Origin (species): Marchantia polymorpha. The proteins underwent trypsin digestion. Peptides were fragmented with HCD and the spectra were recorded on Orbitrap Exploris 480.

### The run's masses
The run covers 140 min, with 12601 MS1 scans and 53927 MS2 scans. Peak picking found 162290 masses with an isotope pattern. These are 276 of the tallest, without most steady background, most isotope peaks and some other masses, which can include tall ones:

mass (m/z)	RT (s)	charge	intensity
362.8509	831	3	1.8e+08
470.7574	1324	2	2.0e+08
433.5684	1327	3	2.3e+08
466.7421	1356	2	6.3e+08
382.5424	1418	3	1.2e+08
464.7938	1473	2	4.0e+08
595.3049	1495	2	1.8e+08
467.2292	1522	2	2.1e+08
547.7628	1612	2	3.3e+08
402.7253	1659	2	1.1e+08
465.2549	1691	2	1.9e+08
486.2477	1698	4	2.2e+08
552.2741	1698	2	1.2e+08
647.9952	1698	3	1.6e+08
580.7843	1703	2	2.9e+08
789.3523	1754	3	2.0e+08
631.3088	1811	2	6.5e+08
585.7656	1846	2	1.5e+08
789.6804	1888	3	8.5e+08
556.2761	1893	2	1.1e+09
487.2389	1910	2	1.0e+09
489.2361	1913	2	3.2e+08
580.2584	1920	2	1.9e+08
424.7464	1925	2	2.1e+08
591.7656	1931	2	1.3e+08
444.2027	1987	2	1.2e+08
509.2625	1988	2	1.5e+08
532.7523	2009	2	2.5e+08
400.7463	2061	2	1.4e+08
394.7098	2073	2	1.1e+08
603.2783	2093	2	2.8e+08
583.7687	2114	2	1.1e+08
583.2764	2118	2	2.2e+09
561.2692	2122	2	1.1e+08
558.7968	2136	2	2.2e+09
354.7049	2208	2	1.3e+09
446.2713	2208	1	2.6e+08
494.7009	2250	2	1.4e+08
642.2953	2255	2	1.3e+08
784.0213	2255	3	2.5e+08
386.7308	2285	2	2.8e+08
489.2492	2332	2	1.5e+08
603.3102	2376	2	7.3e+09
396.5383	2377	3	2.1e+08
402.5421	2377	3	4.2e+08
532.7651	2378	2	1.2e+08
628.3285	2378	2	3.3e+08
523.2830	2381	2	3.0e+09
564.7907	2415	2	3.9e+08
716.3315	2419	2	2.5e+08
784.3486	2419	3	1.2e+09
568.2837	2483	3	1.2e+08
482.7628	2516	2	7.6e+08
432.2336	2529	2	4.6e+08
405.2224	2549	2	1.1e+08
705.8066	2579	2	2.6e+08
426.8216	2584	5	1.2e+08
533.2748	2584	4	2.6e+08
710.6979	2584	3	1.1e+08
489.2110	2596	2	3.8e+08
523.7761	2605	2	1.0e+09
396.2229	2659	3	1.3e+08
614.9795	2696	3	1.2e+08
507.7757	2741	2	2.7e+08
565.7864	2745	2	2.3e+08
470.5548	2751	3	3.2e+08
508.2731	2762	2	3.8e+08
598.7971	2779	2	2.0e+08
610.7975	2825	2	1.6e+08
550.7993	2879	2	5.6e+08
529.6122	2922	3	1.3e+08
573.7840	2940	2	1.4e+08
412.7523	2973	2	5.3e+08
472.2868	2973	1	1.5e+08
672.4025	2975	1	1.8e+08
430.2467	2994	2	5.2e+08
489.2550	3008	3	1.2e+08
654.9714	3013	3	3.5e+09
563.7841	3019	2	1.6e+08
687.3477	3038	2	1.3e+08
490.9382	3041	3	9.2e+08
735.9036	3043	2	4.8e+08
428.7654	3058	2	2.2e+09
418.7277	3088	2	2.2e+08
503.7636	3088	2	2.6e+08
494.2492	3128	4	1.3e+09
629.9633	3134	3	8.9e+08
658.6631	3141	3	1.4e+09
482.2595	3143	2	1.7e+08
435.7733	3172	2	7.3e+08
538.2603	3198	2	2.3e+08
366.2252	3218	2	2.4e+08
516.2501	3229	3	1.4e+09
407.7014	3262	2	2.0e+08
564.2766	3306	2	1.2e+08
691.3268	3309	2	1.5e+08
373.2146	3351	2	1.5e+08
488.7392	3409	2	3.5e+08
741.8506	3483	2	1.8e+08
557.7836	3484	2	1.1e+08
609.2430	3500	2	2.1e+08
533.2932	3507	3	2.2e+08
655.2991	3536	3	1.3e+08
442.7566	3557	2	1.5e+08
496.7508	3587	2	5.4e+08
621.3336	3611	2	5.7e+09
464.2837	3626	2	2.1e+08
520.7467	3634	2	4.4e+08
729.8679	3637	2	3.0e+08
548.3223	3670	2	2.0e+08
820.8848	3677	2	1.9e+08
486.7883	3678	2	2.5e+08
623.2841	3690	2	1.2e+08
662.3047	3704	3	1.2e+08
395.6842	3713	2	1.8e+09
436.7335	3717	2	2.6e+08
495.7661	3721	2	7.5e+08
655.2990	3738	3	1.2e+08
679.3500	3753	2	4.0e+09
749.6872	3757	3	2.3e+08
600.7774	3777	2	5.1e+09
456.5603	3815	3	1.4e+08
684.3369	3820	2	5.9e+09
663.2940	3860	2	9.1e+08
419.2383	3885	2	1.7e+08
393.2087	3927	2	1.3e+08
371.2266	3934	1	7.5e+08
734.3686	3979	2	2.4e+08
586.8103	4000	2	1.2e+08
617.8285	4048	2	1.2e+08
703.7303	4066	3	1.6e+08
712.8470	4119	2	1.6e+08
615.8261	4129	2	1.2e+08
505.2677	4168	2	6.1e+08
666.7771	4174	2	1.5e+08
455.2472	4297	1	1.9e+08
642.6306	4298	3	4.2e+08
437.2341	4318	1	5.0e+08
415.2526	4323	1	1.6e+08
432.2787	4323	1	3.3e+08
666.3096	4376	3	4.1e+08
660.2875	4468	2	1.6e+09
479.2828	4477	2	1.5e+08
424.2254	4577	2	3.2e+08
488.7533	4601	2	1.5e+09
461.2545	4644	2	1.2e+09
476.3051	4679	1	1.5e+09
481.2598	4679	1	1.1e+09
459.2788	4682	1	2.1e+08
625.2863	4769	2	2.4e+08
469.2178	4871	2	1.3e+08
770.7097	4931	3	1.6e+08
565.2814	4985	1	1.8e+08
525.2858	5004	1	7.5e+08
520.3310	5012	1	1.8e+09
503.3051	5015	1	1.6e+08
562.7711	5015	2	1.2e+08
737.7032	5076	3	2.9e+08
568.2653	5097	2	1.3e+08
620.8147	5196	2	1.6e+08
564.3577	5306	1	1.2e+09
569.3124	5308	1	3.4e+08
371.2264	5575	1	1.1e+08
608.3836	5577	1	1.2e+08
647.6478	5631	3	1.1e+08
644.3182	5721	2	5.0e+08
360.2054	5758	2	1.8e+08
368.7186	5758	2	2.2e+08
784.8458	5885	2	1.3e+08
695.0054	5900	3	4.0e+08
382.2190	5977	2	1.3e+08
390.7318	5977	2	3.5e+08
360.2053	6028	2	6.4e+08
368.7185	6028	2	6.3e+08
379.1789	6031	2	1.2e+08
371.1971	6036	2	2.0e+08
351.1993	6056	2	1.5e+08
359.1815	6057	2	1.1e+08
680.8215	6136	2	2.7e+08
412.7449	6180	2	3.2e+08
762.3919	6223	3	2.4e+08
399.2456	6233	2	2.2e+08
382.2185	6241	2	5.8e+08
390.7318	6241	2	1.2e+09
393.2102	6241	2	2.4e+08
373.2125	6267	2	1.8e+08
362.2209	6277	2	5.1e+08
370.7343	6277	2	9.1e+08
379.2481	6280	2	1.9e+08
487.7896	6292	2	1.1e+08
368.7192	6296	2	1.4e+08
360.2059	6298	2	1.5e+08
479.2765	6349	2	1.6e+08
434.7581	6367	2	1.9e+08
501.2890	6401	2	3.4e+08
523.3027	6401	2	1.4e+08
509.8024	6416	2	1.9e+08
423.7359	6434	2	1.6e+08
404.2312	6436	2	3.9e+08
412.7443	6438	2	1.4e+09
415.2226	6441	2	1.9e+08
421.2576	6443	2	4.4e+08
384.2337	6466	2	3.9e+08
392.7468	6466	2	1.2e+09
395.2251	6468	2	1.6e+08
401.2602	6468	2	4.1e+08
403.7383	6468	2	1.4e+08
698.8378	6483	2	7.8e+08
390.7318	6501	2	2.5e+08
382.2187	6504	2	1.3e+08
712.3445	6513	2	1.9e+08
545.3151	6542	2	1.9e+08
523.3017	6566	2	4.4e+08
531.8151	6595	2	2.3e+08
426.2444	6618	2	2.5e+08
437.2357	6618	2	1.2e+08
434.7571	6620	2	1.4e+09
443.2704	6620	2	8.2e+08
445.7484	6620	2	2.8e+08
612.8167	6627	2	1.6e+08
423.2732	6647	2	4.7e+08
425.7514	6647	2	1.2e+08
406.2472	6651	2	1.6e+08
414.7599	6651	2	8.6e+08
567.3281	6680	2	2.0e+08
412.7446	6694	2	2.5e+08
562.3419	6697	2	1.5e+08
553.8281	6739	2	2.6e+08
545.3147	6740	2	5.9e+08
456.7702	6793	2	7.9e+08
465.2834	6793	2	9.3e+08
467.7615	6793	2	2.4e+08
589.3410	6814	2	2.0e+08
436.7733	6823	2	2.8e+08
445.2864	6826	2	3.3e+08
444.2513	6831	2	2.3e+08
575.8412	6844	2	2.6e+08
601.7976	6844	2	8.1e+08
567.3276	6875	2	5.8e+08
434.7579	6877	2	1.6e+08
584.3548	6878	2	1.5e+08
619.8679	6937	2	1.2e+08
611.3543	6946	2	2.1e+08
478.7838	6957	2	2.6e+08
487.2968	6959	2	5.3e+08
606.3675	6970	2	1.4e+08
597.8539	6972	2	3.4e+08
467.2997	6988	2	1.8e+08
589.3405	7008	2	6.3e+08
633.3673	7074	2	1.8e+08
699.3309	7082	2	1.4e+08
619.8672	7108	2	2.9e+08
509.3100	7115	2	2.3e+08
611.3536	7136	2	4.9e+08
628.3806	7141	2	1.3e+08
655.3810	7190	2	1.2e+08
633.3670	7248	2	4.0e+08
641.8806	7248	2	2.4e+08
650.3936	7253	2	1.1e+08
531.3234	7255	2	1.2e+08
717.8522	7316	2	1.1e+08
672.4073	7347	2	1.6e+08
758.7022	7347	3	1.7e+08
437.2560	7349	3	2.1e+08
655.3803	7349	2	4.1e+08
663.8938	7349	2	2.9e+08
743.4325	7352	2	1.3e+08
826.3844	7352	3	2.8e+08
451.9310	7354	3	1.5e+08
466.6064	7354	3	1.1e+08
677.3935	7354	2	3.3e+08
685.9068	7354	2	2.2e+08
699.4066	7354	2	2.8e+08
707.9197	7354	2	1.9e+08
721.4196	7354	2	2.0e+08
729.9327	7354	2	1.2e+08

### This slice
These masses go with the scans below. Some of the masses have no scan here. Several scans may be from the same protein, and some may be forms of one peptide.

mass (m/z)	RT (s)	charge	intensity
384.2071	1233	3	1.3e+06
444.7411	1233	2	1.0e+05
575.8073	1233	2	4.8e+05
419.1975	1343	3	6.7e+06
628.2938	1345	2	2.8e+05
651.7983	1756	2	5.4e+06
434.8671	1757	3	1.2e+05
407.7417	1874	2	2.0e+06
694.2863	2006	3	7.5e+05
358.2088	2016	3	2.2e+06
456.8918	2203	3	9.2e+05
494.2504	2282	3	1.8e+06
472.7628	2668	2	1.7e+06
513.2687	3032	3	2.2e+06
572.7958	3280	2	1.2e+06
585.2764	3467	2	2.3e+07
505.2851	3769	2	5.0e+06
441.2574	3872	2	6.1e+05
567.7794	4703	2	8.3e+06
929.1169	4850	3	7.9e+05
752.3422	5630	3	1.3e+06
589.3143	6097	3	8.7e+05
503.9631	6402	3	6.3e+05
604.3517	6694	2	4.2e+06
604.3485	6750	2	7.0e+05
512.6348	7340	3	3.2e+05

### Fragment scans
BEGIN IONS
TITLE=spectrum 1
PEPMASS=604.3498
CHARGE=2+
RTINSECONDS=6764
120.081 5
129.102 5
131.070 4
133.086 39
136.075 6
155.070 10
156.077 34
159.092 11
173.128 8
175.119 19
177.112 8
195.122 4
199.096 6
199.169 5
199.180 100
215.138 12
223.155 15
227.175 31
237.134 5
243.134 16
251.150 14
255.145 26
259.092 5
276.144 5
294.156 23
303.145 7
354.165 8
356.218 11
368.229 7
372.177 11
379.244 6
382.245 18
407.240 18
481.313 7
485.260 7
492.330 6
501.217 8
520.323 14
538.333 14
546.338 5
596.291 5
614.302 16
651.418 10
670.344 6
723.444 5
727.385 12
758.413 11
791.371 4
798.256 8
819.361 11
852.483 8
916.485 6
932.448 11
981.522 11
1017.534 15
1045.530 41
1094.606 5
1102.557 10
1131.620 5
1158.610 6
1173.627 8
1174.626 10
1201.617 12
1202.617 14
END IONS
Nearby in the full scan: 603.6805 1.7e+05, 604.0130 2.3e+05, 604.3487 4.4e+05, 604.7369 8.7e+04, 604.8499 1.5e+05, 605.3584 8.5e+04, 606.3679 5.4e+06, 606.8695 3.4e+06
Candidate: ILEELELIVH
How sure: 99%
Protein: Uncharacterized protein (AXG93_399s1250, A0A176WL04)
Fragment ions: 199.180 (a2); 156.077 (y1); 227.175 (b2); 255.145 (y2); 727.385 (b6); 356.218 (b3); 981.522 (y8); 372.177 (int LEE); 501.217 (int EELE); 852.483 (y7); 354.165 (int LEE-H2O); 481.313 (y4); 368.229 (y3); 485.260 (b4); 1094.606 (y9); 237.134 (y2-H2O); 723.444 (y6)

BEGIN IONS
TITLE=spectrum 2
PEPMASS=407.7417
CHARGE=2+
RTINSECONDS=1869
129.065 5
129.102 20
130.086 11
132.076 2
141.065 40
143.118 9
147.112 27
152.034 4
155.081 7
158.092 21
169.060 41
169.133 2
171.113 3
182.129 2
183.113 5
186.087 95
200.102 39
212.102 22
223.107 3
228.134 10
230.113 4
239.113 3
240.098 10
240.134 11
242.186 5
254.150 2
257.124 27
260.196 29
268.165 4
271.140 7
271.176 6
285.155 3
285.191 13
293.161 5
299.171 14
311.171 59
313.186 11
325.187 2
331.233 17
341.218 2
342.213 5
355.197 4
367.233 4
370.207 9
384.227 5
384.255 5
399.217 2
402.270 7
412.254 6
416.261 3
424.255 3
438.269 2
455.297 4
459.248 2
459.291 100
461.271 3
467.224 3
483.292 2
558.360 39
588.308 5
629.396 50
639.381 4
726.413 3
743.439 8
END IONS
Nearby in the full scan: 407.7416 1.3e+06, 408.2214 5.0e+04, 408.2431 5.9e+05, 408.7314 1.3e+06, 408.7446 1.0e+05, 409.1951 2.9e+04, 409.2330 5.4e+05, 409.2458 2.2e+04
Candidate: ANAVGAALK
How sure: 99%
Protein: Uncharacterized protein (AXG93_399s1250, A0A176WL04)
Fragment ions: 459.291 (y5); 186.087 (b2); 629.396 (y7); 169.060 (b2-NH3); 200.102 (int GAA); 558.360 (y6); 260.196 (y2); 257.124 (b3); 147.112 (y1); 158.092 (a2); 129.102 (y1-H2O); 331.233 (y3); 299.171 (int AVGA); 313.186 (int GAAL); 130.086 (y1-NH3); 228.134 (int AVG); 240.098 (b3-NH3); 143.118 (int AV-CO); 743.439 (y8); 402.270 (y4); 242.186 (y2-H2O); 129.065 (int GA); 171.113 (int AV); 467.224 (b6-NH3); 239.113 (b3-H2O); 726.413 (y8-NH3); 285.155 (int NAV)

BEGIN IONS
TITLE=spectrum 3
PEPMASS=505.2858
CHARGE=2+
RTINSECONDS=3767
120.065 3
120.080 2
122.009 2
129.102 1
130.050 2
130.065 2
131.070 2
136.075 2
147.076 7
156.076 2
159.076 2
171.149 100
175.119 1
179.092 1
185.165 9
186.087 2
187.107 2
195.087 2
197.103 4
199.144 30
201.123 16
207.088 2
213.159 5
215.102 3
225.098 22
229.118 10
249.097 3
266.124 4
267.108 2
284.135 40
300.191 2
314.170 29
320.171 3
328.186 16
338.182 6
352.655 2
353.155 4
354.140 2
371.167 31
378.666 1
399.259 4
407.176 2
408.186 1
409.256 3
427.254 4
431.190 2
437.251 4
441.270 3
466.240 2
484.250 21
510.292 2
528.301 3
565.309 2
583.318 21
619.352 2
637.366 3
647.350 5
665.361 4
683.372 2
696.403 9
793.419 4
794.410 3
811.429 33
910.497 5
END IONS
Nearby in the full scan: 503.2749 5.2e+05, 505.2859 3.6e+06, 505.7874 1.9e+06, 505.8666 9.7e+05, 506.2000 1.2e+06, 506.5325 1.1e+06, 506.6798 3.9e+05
Candidate: VVDIVLSHQ
How sure: 99%
Protein: Uncharacterized protein (AXG93_399s1250, A0A176WL04)
Fragment ions: 171.149 (a2); 284.135 (y2); 811.429 (y7); 371.167 (y3); 199.144 (b2); 314.170 (b3); 225.098 (int SH); 484.250 (y4); 583.318 (y5); 201.123 (int LS); 328.186 (int VDI); 229.118 (int DI); 696.403 (y6); 185.165 (int IV-CO); 147.076 (y1); 338.182 (int LSH); 910.497 (y8); 213.159 (int IV); 353.155 (y3-H2O); 427.254 (b4); 399.259 (a4); 793.419 (y7-H2O); 266.124 (y2-H2O); 197.103 (int SH-CO); 437.251 (int VLSH); 320.171 (int LSH-H2O); 215.102 (int VD); 441.270 (int DIVL); 794.410 (y7-NH3); 466.240 (y4-H2O); 130.050 (y1-NH3); 300.191 (int VLS); 187.107 (int VD-CO); 565.309 (y5-H2O); 207.088 (int SH-H2O); 267.108 (y2-NH3); 354.140 (y3-NH3)

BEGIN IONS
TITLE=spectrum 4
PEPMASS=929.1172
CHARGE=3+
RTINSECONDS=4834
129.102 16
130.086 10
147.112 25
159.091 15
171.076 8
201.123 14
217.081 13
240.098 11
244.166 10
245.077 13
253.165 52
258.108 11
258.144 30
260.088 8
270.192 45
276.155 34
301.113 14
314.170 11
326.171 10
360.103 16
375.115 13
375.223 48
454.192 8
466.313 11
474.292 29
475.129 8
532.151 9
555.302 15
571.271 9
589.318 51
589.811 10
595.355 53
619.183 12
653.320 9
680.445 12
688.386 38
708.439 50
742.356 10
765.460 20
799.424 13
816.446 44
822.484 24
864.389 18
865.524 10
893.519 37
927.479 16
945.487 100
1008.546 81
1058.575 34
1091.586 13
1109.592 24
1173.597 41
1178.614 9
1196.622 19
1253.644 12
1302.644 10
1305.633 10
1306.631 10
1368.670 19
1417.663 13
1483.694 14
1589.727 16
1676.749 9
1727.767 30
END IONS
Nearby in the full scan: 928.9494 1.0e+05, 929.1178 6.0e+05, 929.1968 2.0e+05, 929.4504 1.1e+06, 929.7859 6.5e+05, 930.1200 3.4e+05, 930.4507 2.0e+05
Candidate: LRPVEIGGADTSGDDEDIEQVDVVEK
How sure: 99%
Protein: Uncharacterized protein (AXG93_399s1250, A0A176WL04)
Fragment ions: 945.487 (y8); 1008.546 (b10); 595.355 (b5); 253.165 (b2-NH3); 589.318 (y5); 708.439 (b6); 375.223 (y3); 270.192 (b2); 816.446 (y7); 1173.597 (y10); 688.386 (y6); 893.519 (b9); 276.155 (y2); 1058.575 (y9); 1727.767 (b17); 258.144 (y2-H2O); 474.292 (y4); 147.112 (y1); 822.484 (b8); 1109.592 (b11); 765.460 (b7); 1196.622 (b12); 1368.670 (b14); 864.389 (b17++); 360.103 (int DDE); 129.102 (y1-H2O); 1589.727 (y14); 927.479 (y8-H2O); 555.302 (b11++); 1483.694 (b15); 301.113 (int GGAD); 245.077 (int DE); 1091.586 (b11-H2O); 375.115 (int SGDD); 1417.663 (y12); 799.424 (y7-NH3); 217.081 (int DT); 1253.644 (b13); 680.445 (a6); 258.108 (int EQ); 466.313 (b4); 314.170 (int VDV); 240.098 (int EQ-H2O); 1302.644 (y11); 130.086 (y1-NH3); 742.356 (b15++); 865.524 (a9); 326.171 (int PVE); 589.811 (b12-H2O++); 1676.749 (y15); 1178.614 (b12-H2O); 475.129 (int DDED); 260.088 (int SGD)

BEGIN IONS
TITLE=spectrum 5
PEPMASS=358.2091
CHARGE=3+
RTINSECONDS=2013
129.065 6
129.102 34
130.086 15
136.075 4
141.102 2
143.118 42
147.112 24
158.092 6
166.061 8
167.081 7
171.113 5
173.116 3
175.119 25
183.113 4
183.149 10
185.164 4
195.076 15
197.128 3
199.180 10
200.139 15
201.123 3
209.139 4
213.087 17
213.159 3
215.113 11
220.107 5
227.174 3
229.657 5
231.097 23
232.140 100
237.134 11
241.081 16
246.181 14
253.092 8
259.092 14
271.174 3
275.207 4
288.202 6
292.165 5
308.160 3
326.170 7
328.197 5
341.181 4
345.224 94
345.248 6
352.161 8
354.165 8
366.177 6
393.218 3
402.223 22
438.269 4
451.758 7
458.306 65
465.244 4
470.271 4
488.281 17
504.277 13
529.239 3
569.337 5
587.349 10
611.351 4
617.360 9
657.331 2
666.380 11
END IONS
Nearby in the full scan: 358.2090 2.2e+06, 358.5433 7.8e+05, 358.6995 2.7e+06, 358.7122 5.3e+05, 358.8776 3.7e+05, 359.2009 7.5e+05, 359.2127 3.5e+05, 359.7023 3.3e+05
Candidate: GLVHDIYKK
How sure: 99%
Protein: Uncharacterized protein (AXG93_399s1250, A0A176WL04)
Fragment ions: 143.118 (a2); 129.102 (y1-H2O); 147.112 (y1); 402.223 (y6++); 130.086 (y1-NH3); 666.380 (y5); 451.758 (y7++); 171.113 (b2); 275.207 (y2); 136.075 (imm(Y)); 438.269 (y3); 393.218 (y6-H2O++)

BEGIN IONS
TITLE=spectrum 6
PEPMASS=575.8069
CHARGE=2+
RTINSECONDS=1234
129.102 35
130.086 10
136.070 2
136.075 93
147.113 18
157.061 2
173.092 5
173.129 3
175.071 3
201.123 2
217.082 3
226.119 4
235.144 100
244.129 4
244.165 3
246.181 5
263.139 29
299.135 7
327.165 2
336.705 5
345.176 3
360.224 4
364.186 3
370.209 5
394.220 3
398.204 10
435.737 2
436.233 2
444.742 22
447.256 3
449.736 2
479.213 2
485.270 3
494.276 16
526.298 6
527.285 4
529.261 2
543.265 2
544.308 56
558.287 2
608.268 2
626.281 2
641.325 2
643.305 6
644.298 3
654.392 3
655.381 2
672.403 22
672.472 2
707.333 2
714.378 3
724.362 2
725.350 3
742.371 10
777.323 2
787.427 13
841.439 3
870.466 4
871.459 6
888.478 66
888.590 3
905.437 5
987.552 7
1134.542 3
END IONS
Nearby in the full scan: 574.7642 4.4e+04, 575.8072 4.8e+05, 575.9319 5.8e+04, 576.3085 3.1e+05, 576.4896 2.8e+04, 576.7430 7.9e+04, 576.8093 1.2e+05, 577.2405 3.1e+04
Candidate: YVTDKPSNVK
How sure: 99%
Protein: Uncharacterized protein (AXG93_399s1250, A0A176WL04)
Fragment ions: 235.144 (a2); 136.075 (imm(Y)); 888.478 (y8); 544.308 (y5); 129.102 (y1-H2O); 263.139 (b2); 672.403 (y6); 444.742 (y8++); 147.113 (y1); 494.276 (y9++); 787.427 (y7); 398.204 (int PSNV); 130.086 (y1-NH3); 299.135 (int PSN); 987.552 (y9); 871.459 (y8-NH3); 526.298 (y5-H2O); 336.705 (y6++); 246.181 (y2); 905.437 (b8); 870.466 (y8-H2O); 527.285 (y5-NH3); 360.224 (y3); 244.129 (int DK); 173.129 (int VT-CO); 345.176 (int TDK); 447.256 (y4); 485.270 (y9-H2O++); 364.186 (b3); 654.392 (y6-H2O); 217.082 (int TD); 394.220 (y7++); 435.737 (y8-H2O++); 479.213 (b4); 201.123 (int VT); 327.165 (int TDK-H2O); 655.381 (y6-NH3); 436.233 (y8-NH3++)

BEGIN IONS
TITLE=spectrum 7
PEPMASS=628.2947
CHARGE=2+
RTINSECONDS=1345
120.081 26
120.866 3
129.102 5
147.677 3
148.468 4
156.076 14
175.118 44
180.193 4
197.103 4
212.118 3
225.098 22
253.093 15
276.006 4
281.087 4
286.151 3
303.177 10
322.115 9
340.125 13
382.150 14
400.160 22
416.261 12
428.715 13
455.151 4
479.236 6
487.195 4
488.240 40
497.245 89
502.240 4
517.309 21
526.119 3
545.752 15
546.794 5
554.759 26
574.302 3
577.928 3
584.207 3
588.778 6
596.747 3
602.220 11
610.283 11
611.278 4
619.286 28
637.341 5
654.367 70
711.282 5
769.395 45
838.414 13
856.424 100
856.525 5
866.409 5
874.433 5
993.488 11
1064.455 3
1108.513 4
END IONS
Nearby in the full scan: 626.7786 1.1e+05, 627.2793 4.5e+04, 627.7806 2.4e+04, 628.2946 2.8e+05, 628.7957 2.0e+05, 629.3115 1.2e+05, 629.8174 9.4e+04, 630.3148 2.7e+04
Candidate: FDHSDHTLQR
How sure: 99%
Protein: Uncharacterized protein (AXG93_399s1250, A0A176WL04)
Fragment ions: 856.424 (y7); 497.245 (y8++); 654.367 (y5); 769.395 (y6); 175.118 (y1); 488.240 (y8-H2O++); 619.286 (precursor-H2O++); 554.759 (y9++); 120.081 (imm(F)); 225.098 (int HS); 400.160 (b3); 517.309 (y4); 545.752 (y9-H2O++); 253.093 (int DH); 382.150 (b3-H2O); 838.414 (y7-H2O); 340.125 (int DHS); 428.715 (y7++); 416.261 (y3); 993.488 (y8); 602.220 (b5); 303.177 (y2); 322.115 (int DHS-H2O); 637.341 (y5-NH3); 197.103 (int HS-CO); 487.195 (b4); 1108.513 (y9); 455.151 (int DHSD); 584.207 (b5-H2O); 286.151 (y2-NH3)

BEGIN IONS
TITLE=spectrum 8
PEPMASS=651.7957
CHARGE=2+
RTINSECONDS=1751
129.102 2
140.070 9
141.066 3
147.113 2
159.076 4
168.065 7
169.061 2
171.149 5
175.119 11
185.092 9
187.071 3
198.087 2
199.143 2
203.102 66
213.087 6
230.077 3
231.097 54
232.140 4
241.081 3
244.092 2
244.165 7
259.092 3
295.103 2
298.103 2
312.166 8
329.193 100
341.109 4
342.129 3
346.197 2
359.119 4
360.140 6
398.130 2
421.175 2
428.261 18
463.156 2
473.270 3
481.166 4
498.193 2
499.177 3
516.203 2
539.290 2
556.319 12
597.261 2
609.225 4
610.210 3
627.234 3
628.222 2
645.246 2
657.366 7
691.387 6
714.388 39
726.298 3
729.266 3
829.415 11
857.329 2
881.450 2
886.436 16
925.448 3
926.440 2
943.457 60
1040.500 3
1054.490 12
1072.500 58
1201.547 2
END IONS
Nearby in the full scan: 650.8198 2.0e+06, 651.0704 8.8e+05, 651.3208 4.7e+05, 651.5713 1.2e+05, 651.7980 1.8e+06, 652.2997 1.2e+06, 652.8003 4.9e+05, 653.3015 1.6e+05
Candidate: TEEGGDGTQVPGR
How sure: 99%
Protein: Uncharacterized protein (AXG93_399s1250, A0A176WL04)
Fragment ions: 329.193 (y3); 203.102 (a2); 943.457 (y10); 1072.500 (y11); 231.097 (b2); 714.388 (y7); 428.261 (y4); 886.436 (y9); 1054.490 (y11-H2O); 556.319 (y5); 829.415 (y8); 175.119 (y1); 312.166 (y3-NH3); 657.366 (y6); 213.087 (b2-H2O); 360.140 (b3); 232.140 (y2); 159.076 (int GT); 359.119 (int EGGD); 187.071 (int EG); 259.092 (int EE); 925.448 (y10-H2O); 141.066 (int GT-H2O); 342.129 (b3-H2O); 241.081 (int EE-H2O); 729.266 (b8-H2O); 230.077 (int GGD); 244.092 (int EGG); 169.061 (int EG-H2O); 1201.547 (y12); 857.329 (b9-H2O); 539.290 (y5-NH3); 628.222 (b7-H2O)

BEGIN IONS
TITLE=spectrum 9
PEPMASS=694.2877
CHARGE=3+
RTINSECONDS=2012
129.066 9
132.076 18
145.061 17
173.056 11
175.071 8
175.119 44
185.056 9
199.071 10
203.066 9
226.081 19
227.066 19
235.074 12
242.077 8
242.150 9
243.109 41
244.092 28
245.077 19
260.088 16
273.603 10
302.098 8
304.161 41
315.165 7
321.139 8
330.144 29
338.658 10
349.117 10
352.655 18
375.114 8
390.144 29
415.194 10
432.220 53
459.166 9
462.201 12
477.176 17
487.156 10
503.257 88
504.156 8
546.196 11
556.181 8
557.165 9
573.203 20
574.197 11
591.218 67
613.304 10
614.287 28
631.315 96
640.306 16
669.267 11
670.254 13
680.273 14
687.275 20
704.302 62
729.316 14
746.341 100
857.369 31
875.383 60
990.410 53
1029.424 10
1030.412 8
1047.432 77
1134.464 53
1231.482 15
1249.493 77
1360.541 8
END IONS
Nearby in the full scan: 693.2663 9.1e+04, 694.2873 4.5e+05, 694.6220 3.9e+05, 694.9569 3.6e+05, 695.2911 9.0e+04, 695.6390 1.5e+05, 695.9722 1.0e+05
Candidate: NQM(ox)SNLQDSGDEDQAQER
How sure: 99%
Protein: Uncharacterized protein (AXG93_399s1250, A0A176WL04)
Fragment ions: 746.341 (y6); 631.315 (y5); 503.257 (y4); 1249.493 (y11); 1047.432 (y9); 591.218 (b5); 704.302 (b6); 875.383 (y7); 1134.464 (y10); 432.220 (y3); 990.410 (y8); 175.119 (y1); 243.109 (b2); 304.161 (y2); 857.369 (y7-H2O); 390.144 (b3); 244.092 (int QD); 614.287 (y5-NH3); 687.275 (b6-NH3); 573.203 (b5-H2O); 226.081 (b2-NH3); 227.066 (int DE-H2O); 245.077 (int DE); 477.176 (b4); 145.061 (int SG); 640.306 (b6-CH4SO); 260.088 (int DSG); 1231.482 (y11-H2O); 729.316 (y6-NH3); 680.273 (y12-H2O++); 462.201 (int M(ox)SNL); 235.074 (int M(ox)S); 574.197 (b5-NH3); 173.056 (int GD); 1029.424 (y9-H2O); 613.304 (y5-H2O); 415.194 (y3-NH3); 349.117 (int M(ox)SN); 459.166 (b4-H2O); 242.150 (int LQ); 185.056 (int DS-H2O); 203.066 (int DS); 302.098 (int GDE); 175.071 (int DS-CO); 242.077 (int DSG-H2O); 375.114 (int DSGD); 1030.412 (y9-NH3); 315.165 (int SNL)

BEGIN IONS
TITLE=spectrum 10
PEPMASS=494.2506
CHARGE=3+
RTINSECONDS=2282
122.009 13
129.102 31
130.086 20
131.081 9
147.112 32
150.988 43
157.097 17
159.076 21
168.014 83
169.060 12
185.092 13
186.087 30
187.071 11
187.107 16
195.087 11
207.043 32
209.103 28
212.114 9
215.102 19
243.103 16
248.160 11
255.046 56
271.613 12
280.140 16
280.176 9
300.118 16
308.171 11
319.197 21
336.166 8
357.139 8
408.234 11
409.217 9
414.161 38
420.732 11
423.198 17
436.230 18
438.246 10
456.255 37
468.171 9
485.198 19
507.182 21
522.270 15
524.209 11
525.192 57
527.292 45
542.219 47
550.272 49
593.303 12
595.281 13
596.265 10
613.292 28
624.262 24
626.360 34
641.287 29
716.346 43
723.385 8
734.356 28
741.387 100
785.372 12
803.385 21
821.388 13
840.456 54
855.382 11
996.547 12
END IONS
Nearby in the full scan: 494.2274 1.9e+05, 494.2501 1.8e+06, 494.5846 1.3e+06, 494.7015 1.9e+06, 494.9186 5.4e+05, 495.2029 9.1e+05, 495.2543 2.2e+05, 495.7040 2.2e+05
Candidate: PSDNAGVVDVAHATK
How sure: 99%
Protein: Uncharacterized protein (AXG93_399s1250, A0A176WL04)
Fragment ions: 741.387 (y7); 525.192 (b6-NH3); 840.456 (y8); 542.219 (b6); 527.292 (y5); 414.161 (b4); 456.255 (y4); 626.360 (y6); 147.112 (y1); 129.102 (y1-H2O); 186.087 (int NA); 641.287 (b7); 209.103 (int AH); 613.292 (a7); 624.262 (b7-NH3); 319.197 (y3); 130.086 (y1-NH3); 215.102 (int VD); 485.198 (b5); 423.198 (int DVAH); 157.097 (a2); 280.140 (int AHA); 300.118 (b3); 187.107 (int VD-CO); 185.092 (b2); 996.547 (y10); 308.171 (int VAH); 524.209 (b6-H2O); 248.160 (y2); 855.382 (b9); 420.732 (y8++); 438.246 (y4-H2O); 468.171 (b5-NH3)

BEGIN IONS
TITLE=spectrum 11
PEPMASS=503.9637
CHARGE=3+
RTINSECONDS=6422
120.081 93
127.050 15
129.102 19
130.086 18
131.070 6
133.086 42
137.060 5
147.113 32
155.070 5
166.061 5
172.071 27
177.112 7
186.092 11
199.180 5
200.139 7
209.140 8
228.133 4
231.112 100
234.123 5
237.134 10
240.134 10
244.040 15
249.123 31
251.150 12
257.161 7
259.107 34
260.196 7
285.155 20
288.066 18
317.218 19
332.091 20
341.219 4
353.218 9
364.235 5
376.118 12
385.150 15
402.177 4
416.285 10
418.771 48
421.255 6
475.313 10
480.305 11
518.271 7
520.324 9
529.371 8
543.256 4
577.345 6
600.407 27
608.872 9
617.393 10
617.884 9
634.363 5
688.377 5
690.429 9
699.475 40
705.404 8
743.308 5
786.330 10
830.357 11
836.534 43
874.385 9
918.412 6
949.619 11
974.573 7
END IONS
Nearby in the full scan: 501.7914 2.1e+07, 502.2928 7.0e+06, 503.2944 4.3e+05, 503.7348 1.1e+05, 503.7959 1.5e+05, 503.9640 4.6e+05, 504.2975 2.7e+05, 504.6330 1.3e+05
Candidate: EFGNIIHVALVGIK
How sure: 99%
Protein: Uncharacterized protein (AXG93_399s1250, A0A176WL04)
Fragment ions: 120.081 (imm(F)); 418.771 (y8++); 836.534 (y8); 699.475 (y7); 259.107 (b2-H2O); 147.113 (y1); 249.123 (a2); 172.071 (int GN); 600.407 (y6); 285.155 (int GNI); 317.218 (y3); 129.102 (y1-H2O); 130.086 (y1-NH3); 251.150 (int IH); 949.619 (y9); 416.285 (y4); 237.134 (int HV); 617.393 (y12++); 475.313 (y9++); 608.872 (y12-NH3++); 209.140 (int HV-CO); 529.371 (y5); 200.139 (int NI-CO); 260.196 (y2); 421.255 (int IHVA); 364.235 (int IIH); 341.219 (int NII); 543.256 (b5-H2O); 228.133 (int NI)

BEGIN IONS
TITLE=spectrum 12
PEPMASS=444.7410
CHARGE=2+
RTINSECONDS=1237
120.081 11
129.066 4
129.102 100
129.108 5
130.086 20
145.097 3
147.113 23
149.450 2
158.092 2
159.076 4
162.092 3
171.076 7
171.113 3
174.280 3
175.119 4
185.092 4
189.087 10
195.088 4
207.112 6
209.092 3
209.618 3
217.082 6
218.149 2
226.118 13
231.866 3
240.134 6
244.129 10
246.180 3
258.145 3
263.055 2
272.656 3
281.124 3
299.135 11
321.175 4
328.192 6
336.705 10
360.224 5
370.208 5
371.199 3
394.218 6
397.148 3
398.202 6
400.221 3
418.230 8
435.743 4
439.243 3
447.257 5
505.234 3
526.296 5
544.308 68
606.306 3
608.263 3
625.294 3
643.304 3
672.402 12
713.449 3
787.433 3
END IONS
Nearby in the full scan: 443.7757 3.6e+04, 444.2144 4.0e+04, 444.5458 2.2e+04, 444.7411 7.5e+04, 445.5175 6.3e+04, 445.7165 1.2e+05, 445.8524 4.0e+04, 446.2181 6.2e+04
Against scan 6, this peptide measures about 262.13 Da lighter. The two peak together, so the shorter may have broken off the longer in the ion source. Recurring here: scan 6's y2, y3, y4, y5, y6, y6++, y7 and y7++. Moved by the same mass: that scan's b4 to 217.082 (b2 here), b8 to 643.304 (b6 here).
Candidate: TDKPSNVK
How sure: 99%
Protein: Uncharacterized protein (AXG93_399s1250, A0A176WL04)
Fragment ions: 129.102 (y1-H2O); 544.308 (y5); 147.113 (y1); 130.086 (y1-NH3); 672.402 (y6); 299.135 (int PSN); 336.705 (y6++); 244.129 (int DK); 189.087 (a2); 328.192 (y6-NH3++); 394.218 (y7++); 217.082 (b2); 398.202 (int PSNV); 526.296 (y5-H2O); 447.257 (y4); 360.224 (y3); 185.092 (int PS); 625.294 (b6-H2O); 787.433 (y7); 246.180 (y2); 272.656 (y5++); 643.304 (b6); 281.124 (int PSN-H2O)

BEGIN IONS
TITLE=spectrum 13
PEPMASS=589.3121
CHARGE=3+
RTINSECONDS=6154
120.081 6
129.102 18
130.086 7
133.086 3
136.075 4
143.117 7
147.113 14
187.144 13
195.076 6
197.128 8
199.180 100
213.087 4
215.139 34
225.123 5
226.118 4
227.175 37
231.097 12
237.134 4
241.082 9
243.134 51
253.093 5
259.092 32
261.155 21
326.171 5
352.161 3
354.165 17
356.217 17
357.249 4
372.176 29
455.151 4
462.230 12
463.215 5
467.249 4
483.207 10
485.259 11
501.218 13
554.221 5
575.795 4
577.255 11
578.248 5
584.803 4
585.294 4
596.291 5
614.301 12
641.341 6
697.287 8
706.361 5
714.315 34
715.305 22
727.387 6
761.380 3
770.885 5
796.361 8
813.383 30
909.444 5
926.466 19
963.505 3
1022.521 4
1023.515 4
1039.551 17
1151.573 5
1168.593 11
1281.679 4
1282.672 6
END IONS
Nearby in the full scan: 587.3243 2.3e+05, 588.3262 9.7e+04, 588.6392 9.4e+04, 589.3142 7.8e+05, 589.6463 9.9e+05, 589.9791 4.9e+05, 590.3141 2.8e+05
Compared with scan 1, this peptide measures about 558.23 Da heavier. Shared peaks include that scan's b2, b3, b4 and b6. Shifted by that mass: scan 1's y1 to 714.315 (y6 here), y2 to 813.383 (y7 here), y3 to 926.466 (y8 here), y4 to 1039.551 (y9 here), y6 to 1281.679 (y11 here).
Candidate: ILEELELIVHDSNNK
How sure: 99%
Protein: Uncharacterized protein (AXG93_399s1250, A0A176WL04)
Fragment ions: 199.180 (a2); 243.134 (int LE); 227.175 (b2); 714.315 (y6); 215.139 (int LE-CO); 259.092 (int EE); 813.383 (y7); 372.176 (int LEE); 261.155 (y2); 926.466 (y8); 129.102 (y1-H2O); 354.165 (int LEE-H2O); 1039.551 (y9); 356.217 (b3); 147.113 (y1); 501.218 (int EELE); 462.230 (y4); 231.097 (int EE-CO); 577.255 (y5); 1168.593 (y10); 485.259 (b4); 241.082 (int EE-H2O); 796.361 (y7-NH3); 697.287 (y6-NH3); 130.086 (y1-NH3); 727.387 (b6); 641.341 (y11++); 1282.672 (y11 13C); 909.444 (y8-NH3); 253.093 (int HD); 1151.573 (y10-NH3); 225.123 (int LE-H2O); 575.795 (y10-H2O++); 1281.679 (y11); 467.249 (b4-H2O); 584.803 (y10++); 237.134 (int VH); 1022.521 (y9-NH3); 761.380 (y13-H2O++); 352.161 (int VHD)

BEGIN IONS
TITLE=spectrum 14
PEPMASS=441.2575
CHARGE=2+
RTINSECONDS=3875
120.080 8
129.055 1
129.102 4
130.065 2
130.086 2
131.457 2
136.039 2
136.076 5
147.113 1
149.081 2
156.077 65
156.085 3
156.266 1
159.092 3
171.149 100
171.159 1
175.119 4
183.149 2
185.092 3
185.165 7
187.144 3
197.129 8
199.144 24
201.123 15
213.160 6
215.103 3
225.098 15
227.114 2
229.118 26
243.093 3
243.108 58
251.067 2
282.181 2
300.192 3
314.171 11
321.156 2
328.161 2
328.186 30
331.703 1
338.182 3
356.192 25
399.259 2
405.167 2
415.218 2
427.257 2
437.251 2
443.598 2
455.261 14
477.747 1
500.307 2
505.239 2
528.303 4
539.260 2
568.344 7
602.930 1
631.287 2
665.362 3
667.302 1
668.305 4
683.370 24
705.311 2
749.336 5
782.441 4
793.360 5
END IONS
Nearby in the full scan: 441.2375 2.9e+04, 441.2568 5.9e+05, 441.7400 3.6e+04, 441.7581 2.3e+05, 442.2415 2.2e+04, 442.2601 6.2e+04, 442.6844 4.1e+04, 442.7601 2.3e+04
Against scan 3, the neutral mass is about 128.06 Da lighter. Recurring here: that scan's b2, b3 and b4. Shifted by that mass: that scan's y2 to 156.077 (y1 here), y3 to 243.108 (y2 here), y4 to 356.192 (y3 here), y5 to 455.261 (y4 here), y6 to 568.344 (y5 here).
Candidate: VVDIVLSH
How sure: 99%
Protein: Uncharacterized protein (AXG93_399s1250, A0A176WL04)
Fragment ions: 171.149 (a2); 156.077 (y1); 243.108 (y2); 328.186 (int VDI); 229.118 (int DI); 356.192 (y3); 199.144 (b2); 683.370 (y6); 225.098 (y2-H2O); 201.123 (int LS); 455.261 (y4); 314.171 (b3); 185.165 (int IV-CO); 568.344 (y5); 213.160 (int IV); 782.441 (y7); 215.103 (int VD); 300.192 (int VLS); 665.362 (y6-H2O); 338.182 (y3-H2O); 282.181 (int VLS-H2O); 437.251 (y4-H2O); 427.257 (b4); 399.259 (a4)

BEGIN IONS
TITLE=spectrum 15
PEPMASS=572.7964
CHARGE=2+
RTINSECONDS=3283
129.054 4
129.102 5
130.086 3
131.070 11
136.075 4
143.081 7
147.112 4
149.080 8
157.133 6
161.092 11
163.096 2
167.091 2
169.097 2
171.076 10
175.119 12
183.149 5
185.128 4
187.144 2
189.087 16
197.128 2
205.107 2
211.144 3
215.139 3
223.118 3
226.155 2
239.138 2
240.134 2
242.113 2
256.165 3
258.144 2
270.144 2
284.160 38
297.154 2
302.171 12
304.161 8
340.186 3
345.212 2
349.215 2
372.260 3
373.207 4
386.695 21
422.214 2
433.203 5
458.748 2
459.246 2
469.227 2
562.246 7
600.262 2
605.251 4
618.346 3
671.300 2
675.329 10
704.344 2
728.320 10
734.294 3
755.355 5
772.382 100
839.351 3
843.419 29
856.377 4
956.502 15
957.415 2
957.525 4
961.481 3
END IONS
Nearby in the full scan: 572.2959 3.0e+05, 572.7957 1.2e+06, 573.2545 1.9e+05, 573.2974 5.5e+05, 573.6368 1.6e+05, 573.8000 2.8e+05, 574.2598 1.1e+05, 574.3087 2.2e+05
Candidate: STLAPLEEER
How sure: 99%
Protein: Uncharacterized protein (AXG93_399s1250, A0A176WL04)
Fragment ions: 772.382 (y6); 284.160 (b3-H2O); 843.419 (y7); 386.695 (y6++); 189.087 (b2); 956.502 (y8); 302.171 (b3); 175.119 (y1); 161.092 (a2); 675.329 (y5); 171.076 (b2-H2O); 304.161 (y2); 562.246 (y4); 157.133 (int LA-CO); 183.149 (int PL-CO); 755.355 (y6-NH3); 433.203 (y3); 185.128 (int LA); 373.207 (b4); 215.139 (int TL); 211.144 (int PL); 340.186 (int PLE); 187.144 (int TL-CO); 422.214 (y7++); 197.128 (int TL-H2O); 469.227 (int PLEE); 169.097 (int AP); 345.212 (a4)

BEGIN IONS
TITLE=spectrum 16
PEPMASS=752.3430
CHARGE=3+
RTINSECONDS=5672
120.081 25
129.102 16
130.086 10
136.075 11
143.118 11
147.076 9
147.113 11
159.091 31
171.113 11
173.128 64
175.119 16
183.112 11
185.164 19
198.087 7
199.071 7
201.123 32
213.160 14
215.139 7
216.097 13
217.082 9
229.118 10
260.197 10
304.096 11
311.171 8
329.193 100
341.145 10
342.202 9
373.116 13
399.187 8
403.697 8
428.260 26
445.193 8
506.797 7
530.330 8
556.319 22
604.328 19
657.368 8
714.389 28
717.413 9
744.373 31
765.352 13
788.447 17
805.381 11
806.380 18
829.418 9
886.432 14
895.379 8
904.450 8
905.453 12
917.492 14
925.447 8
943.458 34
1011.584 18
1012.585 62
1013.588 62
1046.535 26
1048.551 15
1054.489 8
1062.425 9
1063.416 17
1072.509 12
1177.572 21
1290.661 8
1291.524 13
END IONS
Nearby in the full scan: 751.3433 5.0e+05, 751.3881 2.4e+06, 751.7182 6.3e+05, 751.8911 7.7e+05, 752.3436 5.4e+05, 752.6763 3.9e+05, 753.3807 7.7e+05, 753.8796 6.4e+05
Compared with scan 8, the neutral mass is about 952.43 Da heavier. Shared peaks include that scan's y4, y5, y6, y7, y8, y9, y10 and y11.
Candidate: SLSELEM(ox)FTEEGGDGTQVPGR
How sure: 99%
Protein: Uncharacterized protein (AXG93_399s1250, A0A176WL04)
Fragment ions: 329.193 (y3); 173.128 (a2); 943.458 (y10); 201.123 (b2); 714.389 (y7); 428.260 (y4); 120.081 (imm(F)); 556.319 (y5); 175.119 (y1); 886.432 (y9); 1072.509 (y11); 183.112 (b2-H2O); 829.418 (y8); 399.187 (b4-H2O); 657.368 (y6); 925.447 (y10-H2O)

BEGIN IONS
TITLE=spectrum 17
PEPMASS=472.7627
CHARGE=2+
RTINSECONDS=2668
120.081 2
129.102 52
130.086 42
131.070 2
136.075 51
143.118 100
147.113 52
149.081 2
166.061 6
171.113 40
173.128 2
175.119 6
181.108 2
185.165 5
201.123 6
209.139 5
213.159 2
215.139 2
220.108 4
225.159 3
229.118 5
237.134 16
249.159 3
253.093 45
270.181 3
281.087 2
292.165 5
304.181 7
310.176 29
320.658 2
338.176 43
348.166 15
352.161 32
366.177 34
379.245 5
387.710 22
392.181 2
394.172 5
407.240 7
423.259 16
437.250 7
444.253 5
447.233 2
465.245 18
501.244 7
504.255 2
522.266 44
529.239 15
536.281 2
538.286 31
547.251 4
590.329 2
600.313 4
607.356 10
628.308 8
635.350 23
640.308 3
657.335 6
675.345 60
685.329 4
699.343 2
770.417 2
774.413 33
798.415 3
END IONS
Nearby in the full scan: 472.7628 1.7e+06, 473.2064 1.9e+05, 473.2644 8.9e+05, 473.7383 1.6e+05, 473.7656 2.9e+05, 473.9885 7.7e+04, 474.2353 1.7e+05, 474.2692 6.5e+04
Relative to scan 5, the neutral mass is about 128.09 Da lighter. Recurring here: that scan's b2 and y1. Moved by the same mass, divided by the ion's charge: that scan's y3 to 310.176 (y2 here), y5 to 538.286 (y4 here), y6++ to 338.176 (y5++ here), y7++ to 387.710 (y6++ here).
Candidate: GLVHDIYK
How sure: 99%
Protein: Uncharacterized protein (AXG93_399s1250, A0A176WL04)
Fragment ions: 143.118 (a2); 675.345 (y5); 129.102 (y1-H2O); 147.113 (y1); 136.075 (imm(Y)); 253.093 (int HD); 522.266 (b5); 338.176 (y5++); 130.086 (y1-NH3); 171.113 (b2); 366.177 (int HDI); 774.413 (y6); 352.161 (int VHD); 538.286 (y4); 310.176 (y2); 635.350 (b6); 387.710 (y6++); 465.245 (int LVHD); 237.134 (int VH); 423.259 (y3); 529.239 (int HDIY); 607.356 (a6); 407.240 (b4); 657.335 (y5-H2O); 201.123 (int DI-CO); 185.165 (int LV-CO); 379.245 (a4); 444.253 (y7++); 292.165 (y2-H2O); 229.118 (int DI); 209.139 (int VH-CO); 798.415 (b7); 270.181 (b3); 770.417 (a7); 213.159 (int LV); 392.181 (int DIY); 504.255 (b5-H2O)

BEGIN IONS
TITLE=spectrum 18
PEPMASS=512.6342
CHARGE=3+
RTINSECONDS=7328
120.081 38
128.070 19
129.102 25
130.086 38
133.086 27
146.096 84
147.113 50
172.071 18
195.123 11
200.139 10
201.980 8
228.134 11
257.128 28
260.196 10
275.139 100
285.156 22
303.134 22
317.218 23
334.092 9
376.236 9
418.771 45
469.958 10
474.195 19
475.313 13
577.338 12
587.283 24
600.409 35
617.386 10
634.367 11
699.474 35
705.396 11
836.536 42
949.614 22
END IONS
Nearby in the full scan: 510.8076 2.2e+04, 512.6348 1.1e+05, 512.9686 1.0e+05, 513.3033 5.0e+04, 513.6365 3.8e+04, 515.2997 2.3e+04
Relative to scan 11, this peptide measures about 26.01 Da heavier. Shared peaks include that scan's y3, y6, y7, y8, y8++, y9, y9++ and y12++.
Candidate: (+26)-EFGNIIHVALVGIK
How sure: 90%
Protein: Uncharacterized protein (AXG93_399s1250, A0A176WL04)
Fragment ions: 275.139 (a2); 147.113 (y1); 418.771 (y8++); 836.536 (y8); 130.086 (y1-NH3); 120.081 (imm(F)); 699.474 (y7); 600.409 (y6); 129.102 (y1-H2O); 587.283 (b5); 317.218 (y3); 949.614 (y9); 285.156 (int GNI); 303.134 (b2); 474.195 (b4); 128.070 (a1); 172.071 (int GN); 475.313 (y9++); 228.134 (int NI); 200.139 (int NI-CO); 617.386 (y12++); 260.196 (y2)

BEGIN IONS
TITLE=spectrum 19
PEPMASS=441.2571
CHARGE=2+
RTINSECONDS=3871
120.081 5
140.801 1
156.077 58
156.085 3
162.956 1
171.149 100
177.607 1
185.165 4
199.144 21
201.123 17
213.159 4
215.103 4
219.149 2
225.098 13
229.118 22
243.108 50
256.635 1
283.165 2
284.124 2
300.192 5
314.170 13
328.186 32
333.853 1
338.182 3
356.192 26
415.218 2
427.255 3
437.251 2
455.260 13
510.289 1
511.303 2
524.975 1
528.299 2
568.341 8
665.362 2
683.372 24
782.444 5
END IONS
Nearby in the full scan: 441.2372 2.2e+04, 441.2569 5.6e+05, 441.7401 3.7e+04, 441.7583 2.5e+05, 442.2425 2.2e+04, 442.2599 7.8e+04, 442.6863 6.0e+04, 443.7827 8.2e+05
Same precursor as scan 14 and at about the same time. Recurring here: that scan's b4, y1, y2, y3, y4, y5, y6 and y7.
Candidate: VVDIVLSH
How sure: 99%
Protein: Uncharacterized protein (AXG93_399s1250, A0A176WL04)
Fragment ions: 171.149 (a2); 156.077 (y1); 243.108 (y2); 328.186 (int VDI); 356.192 (y3); 683.372 (y6); 229.118 (int DI); 199.144 (b2); 201.123 (int LS); 225.098 (y2-H2O); 314.170 (b3); 455.260 (y4); 568.341 (y5); 782.444 (y7); 300.192 (int VLS); 213.159 (int IV); 185.165 (int IV-CO); 215.103 (int VD); 338.182 (y3-H2O); 427.255 (b4); 437.251 (y4-H2O); 665.362 (y6-H2O)

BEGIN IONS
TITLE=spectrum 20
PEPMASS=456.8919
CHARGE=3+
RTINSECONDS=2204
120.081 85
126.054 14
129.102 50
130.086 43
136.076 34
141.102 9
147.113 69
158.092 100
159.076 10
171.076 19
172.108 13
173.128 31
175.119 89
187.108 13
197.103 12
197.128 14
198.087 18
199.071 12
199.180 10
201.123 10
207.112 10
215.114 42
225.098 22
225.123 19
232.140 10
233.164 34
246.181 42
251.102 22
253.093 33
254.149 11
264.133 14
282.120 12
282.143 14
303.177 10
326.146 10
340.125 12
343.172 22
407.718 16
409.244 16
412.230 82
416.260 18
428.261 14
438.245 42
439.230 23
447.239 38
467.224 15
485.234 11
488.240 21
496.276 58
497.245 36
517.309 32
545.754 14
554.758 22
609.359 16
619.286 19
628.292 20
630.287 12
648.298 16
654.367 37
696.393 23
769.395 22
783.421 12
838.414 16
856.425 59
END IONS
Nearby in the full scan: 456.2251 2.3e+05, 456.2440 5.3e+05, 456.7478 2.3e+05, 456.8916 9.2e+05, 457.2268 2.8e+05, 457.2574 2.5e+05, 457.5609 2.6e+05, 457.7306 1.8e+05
Against scan 7, the neutral mass is about 113.08 Da heavier. Shared peaks include scan 7's y2, y3, y4, y5, y6, y7, y8++ and y9++.
Candidate: LFDHSDHTLQR
How sure: 99%
Protein: Uncharacterized protein (AXG93_399s1250, A0A176WL04)
Fragment ions: 158.092 (y1-NH3); 175.119 (y1); 120.081 (imm(F)); 856.425 (y7); 654.367 (y5); 497.245 (y8++); 233.164 (a2); 517.309 (y4); 769.395 (y6); 554.758 (y9++); 488.240 (y8-H2O++); 628.292 (y10++); 619.286 (y10-H2O++); 416.260 (y3); 838.414 (y7-H2O); 467.224 (int DHTL); 545.754 (y9-H2O++); 340.125 (int DHS); 303.177 (y2)

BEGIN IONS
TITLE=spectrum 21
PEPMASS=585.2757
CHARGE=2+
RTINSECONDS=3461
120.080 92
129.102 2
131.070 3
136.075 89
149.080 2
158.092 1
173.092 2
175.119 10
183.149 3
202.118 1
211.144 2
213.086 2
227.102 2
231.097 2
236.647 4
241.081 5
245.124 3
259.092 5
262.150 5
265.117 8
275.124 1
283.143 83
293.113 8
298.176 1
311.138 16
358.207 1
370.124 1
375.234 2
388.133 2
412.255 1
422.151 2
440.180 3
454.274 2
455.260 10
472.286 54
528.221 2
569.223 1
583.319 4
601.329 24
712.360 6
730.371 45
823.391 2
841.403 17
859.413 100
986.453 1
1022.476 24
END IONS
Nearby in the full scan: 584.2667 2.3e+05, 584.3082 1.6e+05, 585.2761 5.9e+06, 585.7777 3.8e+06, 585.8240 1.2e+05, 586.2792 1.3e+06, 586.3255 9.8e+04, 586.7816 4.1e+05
Candidate: FYEEEPLSR
How sure: 99%
Protein: Uncharacterized protein (AXG93_399s1250, A0A176WL04)
Fragment ions: 859.413 (y7); 120.080 (imm(F)); 136.075 (imm(Y)); 283.143 (a2); 472.286 (y4); 730.371 (y6); 601.329 (y5); 1022.476 (y8); 841.403 (y7-H2O); 311.138 (b2); 455.260 (y4-NH3); 175.119 (y1); 265.117 (int YE-CO); 293.113 (int YE); 712.360 (y6-H2O); 262.150 (y2); 259.092 (int EE); 241.081 (int EE-H2O); 583.319 (y5-H2O); 236.647 (y4++); 183.149 (int PL-CO); 440.180 (b3); 245.124 (y2-NH3); 211.144 (int PL); 231.097 (int EE-CO); 422.151 (int YEE); 388.133 (int EEE); 375.234 (y3); 454.274 (y4-H2O); 227.102 (int EP); 298.176 (int PLS); 158.092 (y1-NH3); 370.124 (int EEE-H2O); 569.223 (b4); 358.207 (y3-NH3)

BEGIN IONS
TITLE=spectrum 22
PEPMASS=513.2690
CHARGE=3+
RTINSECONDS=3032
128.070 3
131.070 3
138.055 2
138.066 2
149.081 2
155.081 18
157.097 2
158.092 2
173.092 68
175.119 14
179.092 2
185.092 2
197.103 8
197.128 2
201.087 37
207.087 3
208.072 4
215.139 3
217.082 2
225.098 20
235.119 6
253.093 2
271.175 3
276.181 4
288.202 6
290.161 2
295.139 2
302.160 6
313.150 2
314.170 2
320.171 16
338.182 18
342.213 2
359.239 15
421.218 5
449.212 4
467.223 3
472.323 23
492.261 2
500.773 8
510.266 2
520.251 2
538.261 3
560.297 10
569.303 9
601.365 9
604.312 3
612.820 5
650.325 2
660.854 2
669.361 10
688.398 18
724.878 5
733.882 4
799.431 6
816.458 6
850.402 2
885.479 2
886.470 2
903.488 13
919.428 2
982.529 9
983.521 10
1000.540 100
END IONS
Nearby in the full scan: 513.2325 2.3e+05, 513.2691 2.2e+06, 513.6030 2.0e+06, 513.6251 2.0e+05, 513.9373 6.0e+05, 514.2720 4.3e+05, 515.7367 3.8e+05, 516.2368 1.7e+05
Candidate: AELSHPSQSELALR
How sure: 99%
Protein: Uncharacterized protein (AXG93_399s1250, A0A176WL04)
Fragment ions: 1000.540 (y9); 173.092 (a2); 201.087 (b2); 472.323 (y4); 225.098 (int SH); 688.398 (y6); 338.182 (int LSH); 320.171 (int LSH-H2O); 359.239 (y3); 175.119 (y1); 903.488 (y8); 669.361 (y12++); 560.297 (y10-H2O++); 983.521 (y9-NH3); 569.303 (y10++); 601.365 (y5); 982.529 (y9-H2O); 197.103 (int SH-CO); 500.773 (y9++); 235.119 (int HP); 816.458 (y7); 288.202 (y2); 799.431 (y7-NH3); 612.820 (y11++); 724.878 (y13-H2O++); 733.882 (y13++); 538.261 (b5); 207.087 (int SH-H2O); 467.223 (int ELSH); 271.175 (y2-NH3); 604.312 (y11-NH3++); 217.082 (int SE); 885.479 (y8-H2O); 510.266 (a5); 919.428 (b9-H2O); 158.092 (y1-NH3); 850.402 (b8); 492.261 (y9-NH3++); 520.251 (b5-H2O); 185.092 (int PS); 886.470 (y8-NH3); 342.213 (y3-NH3); 313.150 (int PSQ); 660.854 (y12-NH3++); 157.097 (int PS-CO); 314.170 (b3); 295.139 (int PSQ-H2O)

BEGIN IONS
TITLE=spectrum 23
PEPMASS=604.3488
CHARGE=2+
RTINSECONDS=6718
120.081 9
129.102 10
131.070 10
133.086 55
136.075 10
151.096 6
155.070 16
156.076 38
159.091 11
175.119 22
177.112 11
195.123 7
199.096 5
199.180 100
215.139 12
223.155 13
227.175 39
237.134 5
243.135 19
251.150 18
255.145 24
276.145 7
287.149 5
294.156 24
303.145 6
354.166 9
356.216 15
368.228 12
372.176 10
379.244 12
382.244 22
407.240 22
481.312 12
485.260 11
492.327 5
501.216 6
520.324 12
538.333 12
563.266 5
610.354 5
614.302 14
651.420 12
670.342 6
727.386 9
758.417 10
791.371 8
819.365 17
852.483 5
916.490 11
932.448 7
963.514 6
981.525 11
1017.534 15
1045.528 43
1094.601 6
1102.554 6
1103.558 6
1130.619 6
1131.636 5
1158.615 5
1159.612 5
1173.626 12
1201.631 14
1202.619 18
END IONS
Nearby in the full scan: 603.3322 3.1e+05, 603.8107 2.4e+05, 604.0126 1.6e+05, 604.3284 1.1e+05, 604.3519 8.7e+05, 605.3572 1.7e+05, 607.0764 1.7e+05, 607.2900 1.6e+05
Same precursor as scan 1. Shared peaks include that scan's b6, y1, y2, y3, y4, y7, y8 and y9.
Candidate: ILEELELIVH
How sure: 99%
Protein: Uncharacterized protein (AXG93_399s1250, A0A176WL04)
Fragment ions: 199.180 (a2); 227.175 (b2); 156.076 (y1); 255.145 (y2); 356.216 (b3); 368.228 (y3); 481.312 (y4); 485.260 (b4); 981.525 (y8); 372.176 (int LEE); 354.166 (int LEE-H2O); 727.386 (b6); 963.514 (y8-H2O); 1094.601 (y9); 501.216 (int EELE); 237.134 (y2-H2O); 852.483 (y7); 610.354 (y5)

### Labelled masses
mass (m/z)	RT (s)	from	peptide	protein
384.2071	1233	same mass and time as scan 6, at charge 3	YVTDKPSNVK	Uncharacterized protein (A0A176WL04)
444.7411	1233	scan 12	TDKPSNVK	Uncharacterized protein (A0A176WL04)
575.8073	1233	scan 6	YVTDKPSNVK	Uncharacterized protein (A0A176WL04)
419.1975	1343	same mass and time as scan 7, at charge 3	FDHSDHTLQR	Uncharacterized protein (A0A176WL04)
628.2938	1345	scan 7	FDHSDHTLQR	Uncharacterized protein (A0A176WL04)
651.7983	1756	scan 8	TEEGGDGTQVPGR	Uncharacterized protein (A0A176WL04)
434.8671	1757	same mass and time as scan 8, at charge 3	TEEGGDGTQVPGR	Uncharacterized protein (A0A176WL04)
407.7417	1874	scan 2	ANAVGAALK	Uncharacterized protein (A0A176WL04)
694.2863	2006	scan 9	NQM(ox)SNLQDSGDEDQAQER	Uncharacterized protein (A0A176WL04)
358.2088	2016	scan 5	GLVHDIYKK	Uncharacterized protein (A0A176WL04)
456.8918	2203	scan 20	LFDHSDHTLQR	Uncharacterized protein (A0A176WL04)
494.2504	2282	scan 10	PSDNAGVVDVAHATK	Uncharacterized protein (A0A176WL04)
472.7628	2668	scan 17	GLVHDIYK	Uncharacterized protein (A0A176WL04)
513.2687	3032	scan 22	AELSHPSQSELALR	Uncharacterized protein (A0A176WL04)
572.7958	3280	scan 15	STLAPLEEER	Uncharacterized protein (A0A176WL04)
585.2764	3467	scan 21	FYEEEPLSR	Uncharacterized protein (A0A176WL04)
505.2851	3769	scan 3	VVDIVLSHQ	Uncharacterized protein (A0A176WL04)
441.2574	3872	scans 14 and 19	VVDIVLSH	Uncharacterized protein (A0A176WL04)
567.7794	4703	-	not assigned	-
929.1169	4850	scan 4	LRPVEIGGADTSGDDEDIEQVDVVEK	Uncharacterized protein (A0A176WL04)
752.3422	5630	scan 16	SLSELEM(ox)FTEEGGDGTQVPGR	Uncharacterized protein (A0A176WL04)
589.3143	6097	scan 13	ILEELELIVHDSNNK	Uncharacterized protein (A0A176WL04)
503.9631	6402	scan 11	EFGNIIHVALVGIK	Uncharacterized protein (A0A176WL04)
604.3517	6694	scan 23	ILEELELIVH	Uncharacterized protein (A0A176WL04)
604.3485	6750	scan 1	ILEELELIVH	Uncharacterized protein (A0A176WL04)
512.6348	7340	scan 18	(+26)-EFGNIIHVALVGIK	Uncharacterized protein (A0A176WL04)

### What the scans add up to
- Scans 1, 2, 3, 4, 5, 6, 7, 8, 9, 10, 11, 12, 13, 14, 15, 16, 17, 18, 19, 20, 21, 22 and 23: 20 peptides of Uncharacterized protein (AXG93_399s1250, A0A176WL04). These scans cover residues 939-947, 979-992, 1012-1032, 1058-1068, 1116-1125, 1144-1152, 1168-1199, 1249-1257, 1292-1301, 1314-1328, 1337-1351, 1362-1387 and 1390-1398 of its 2243 residues.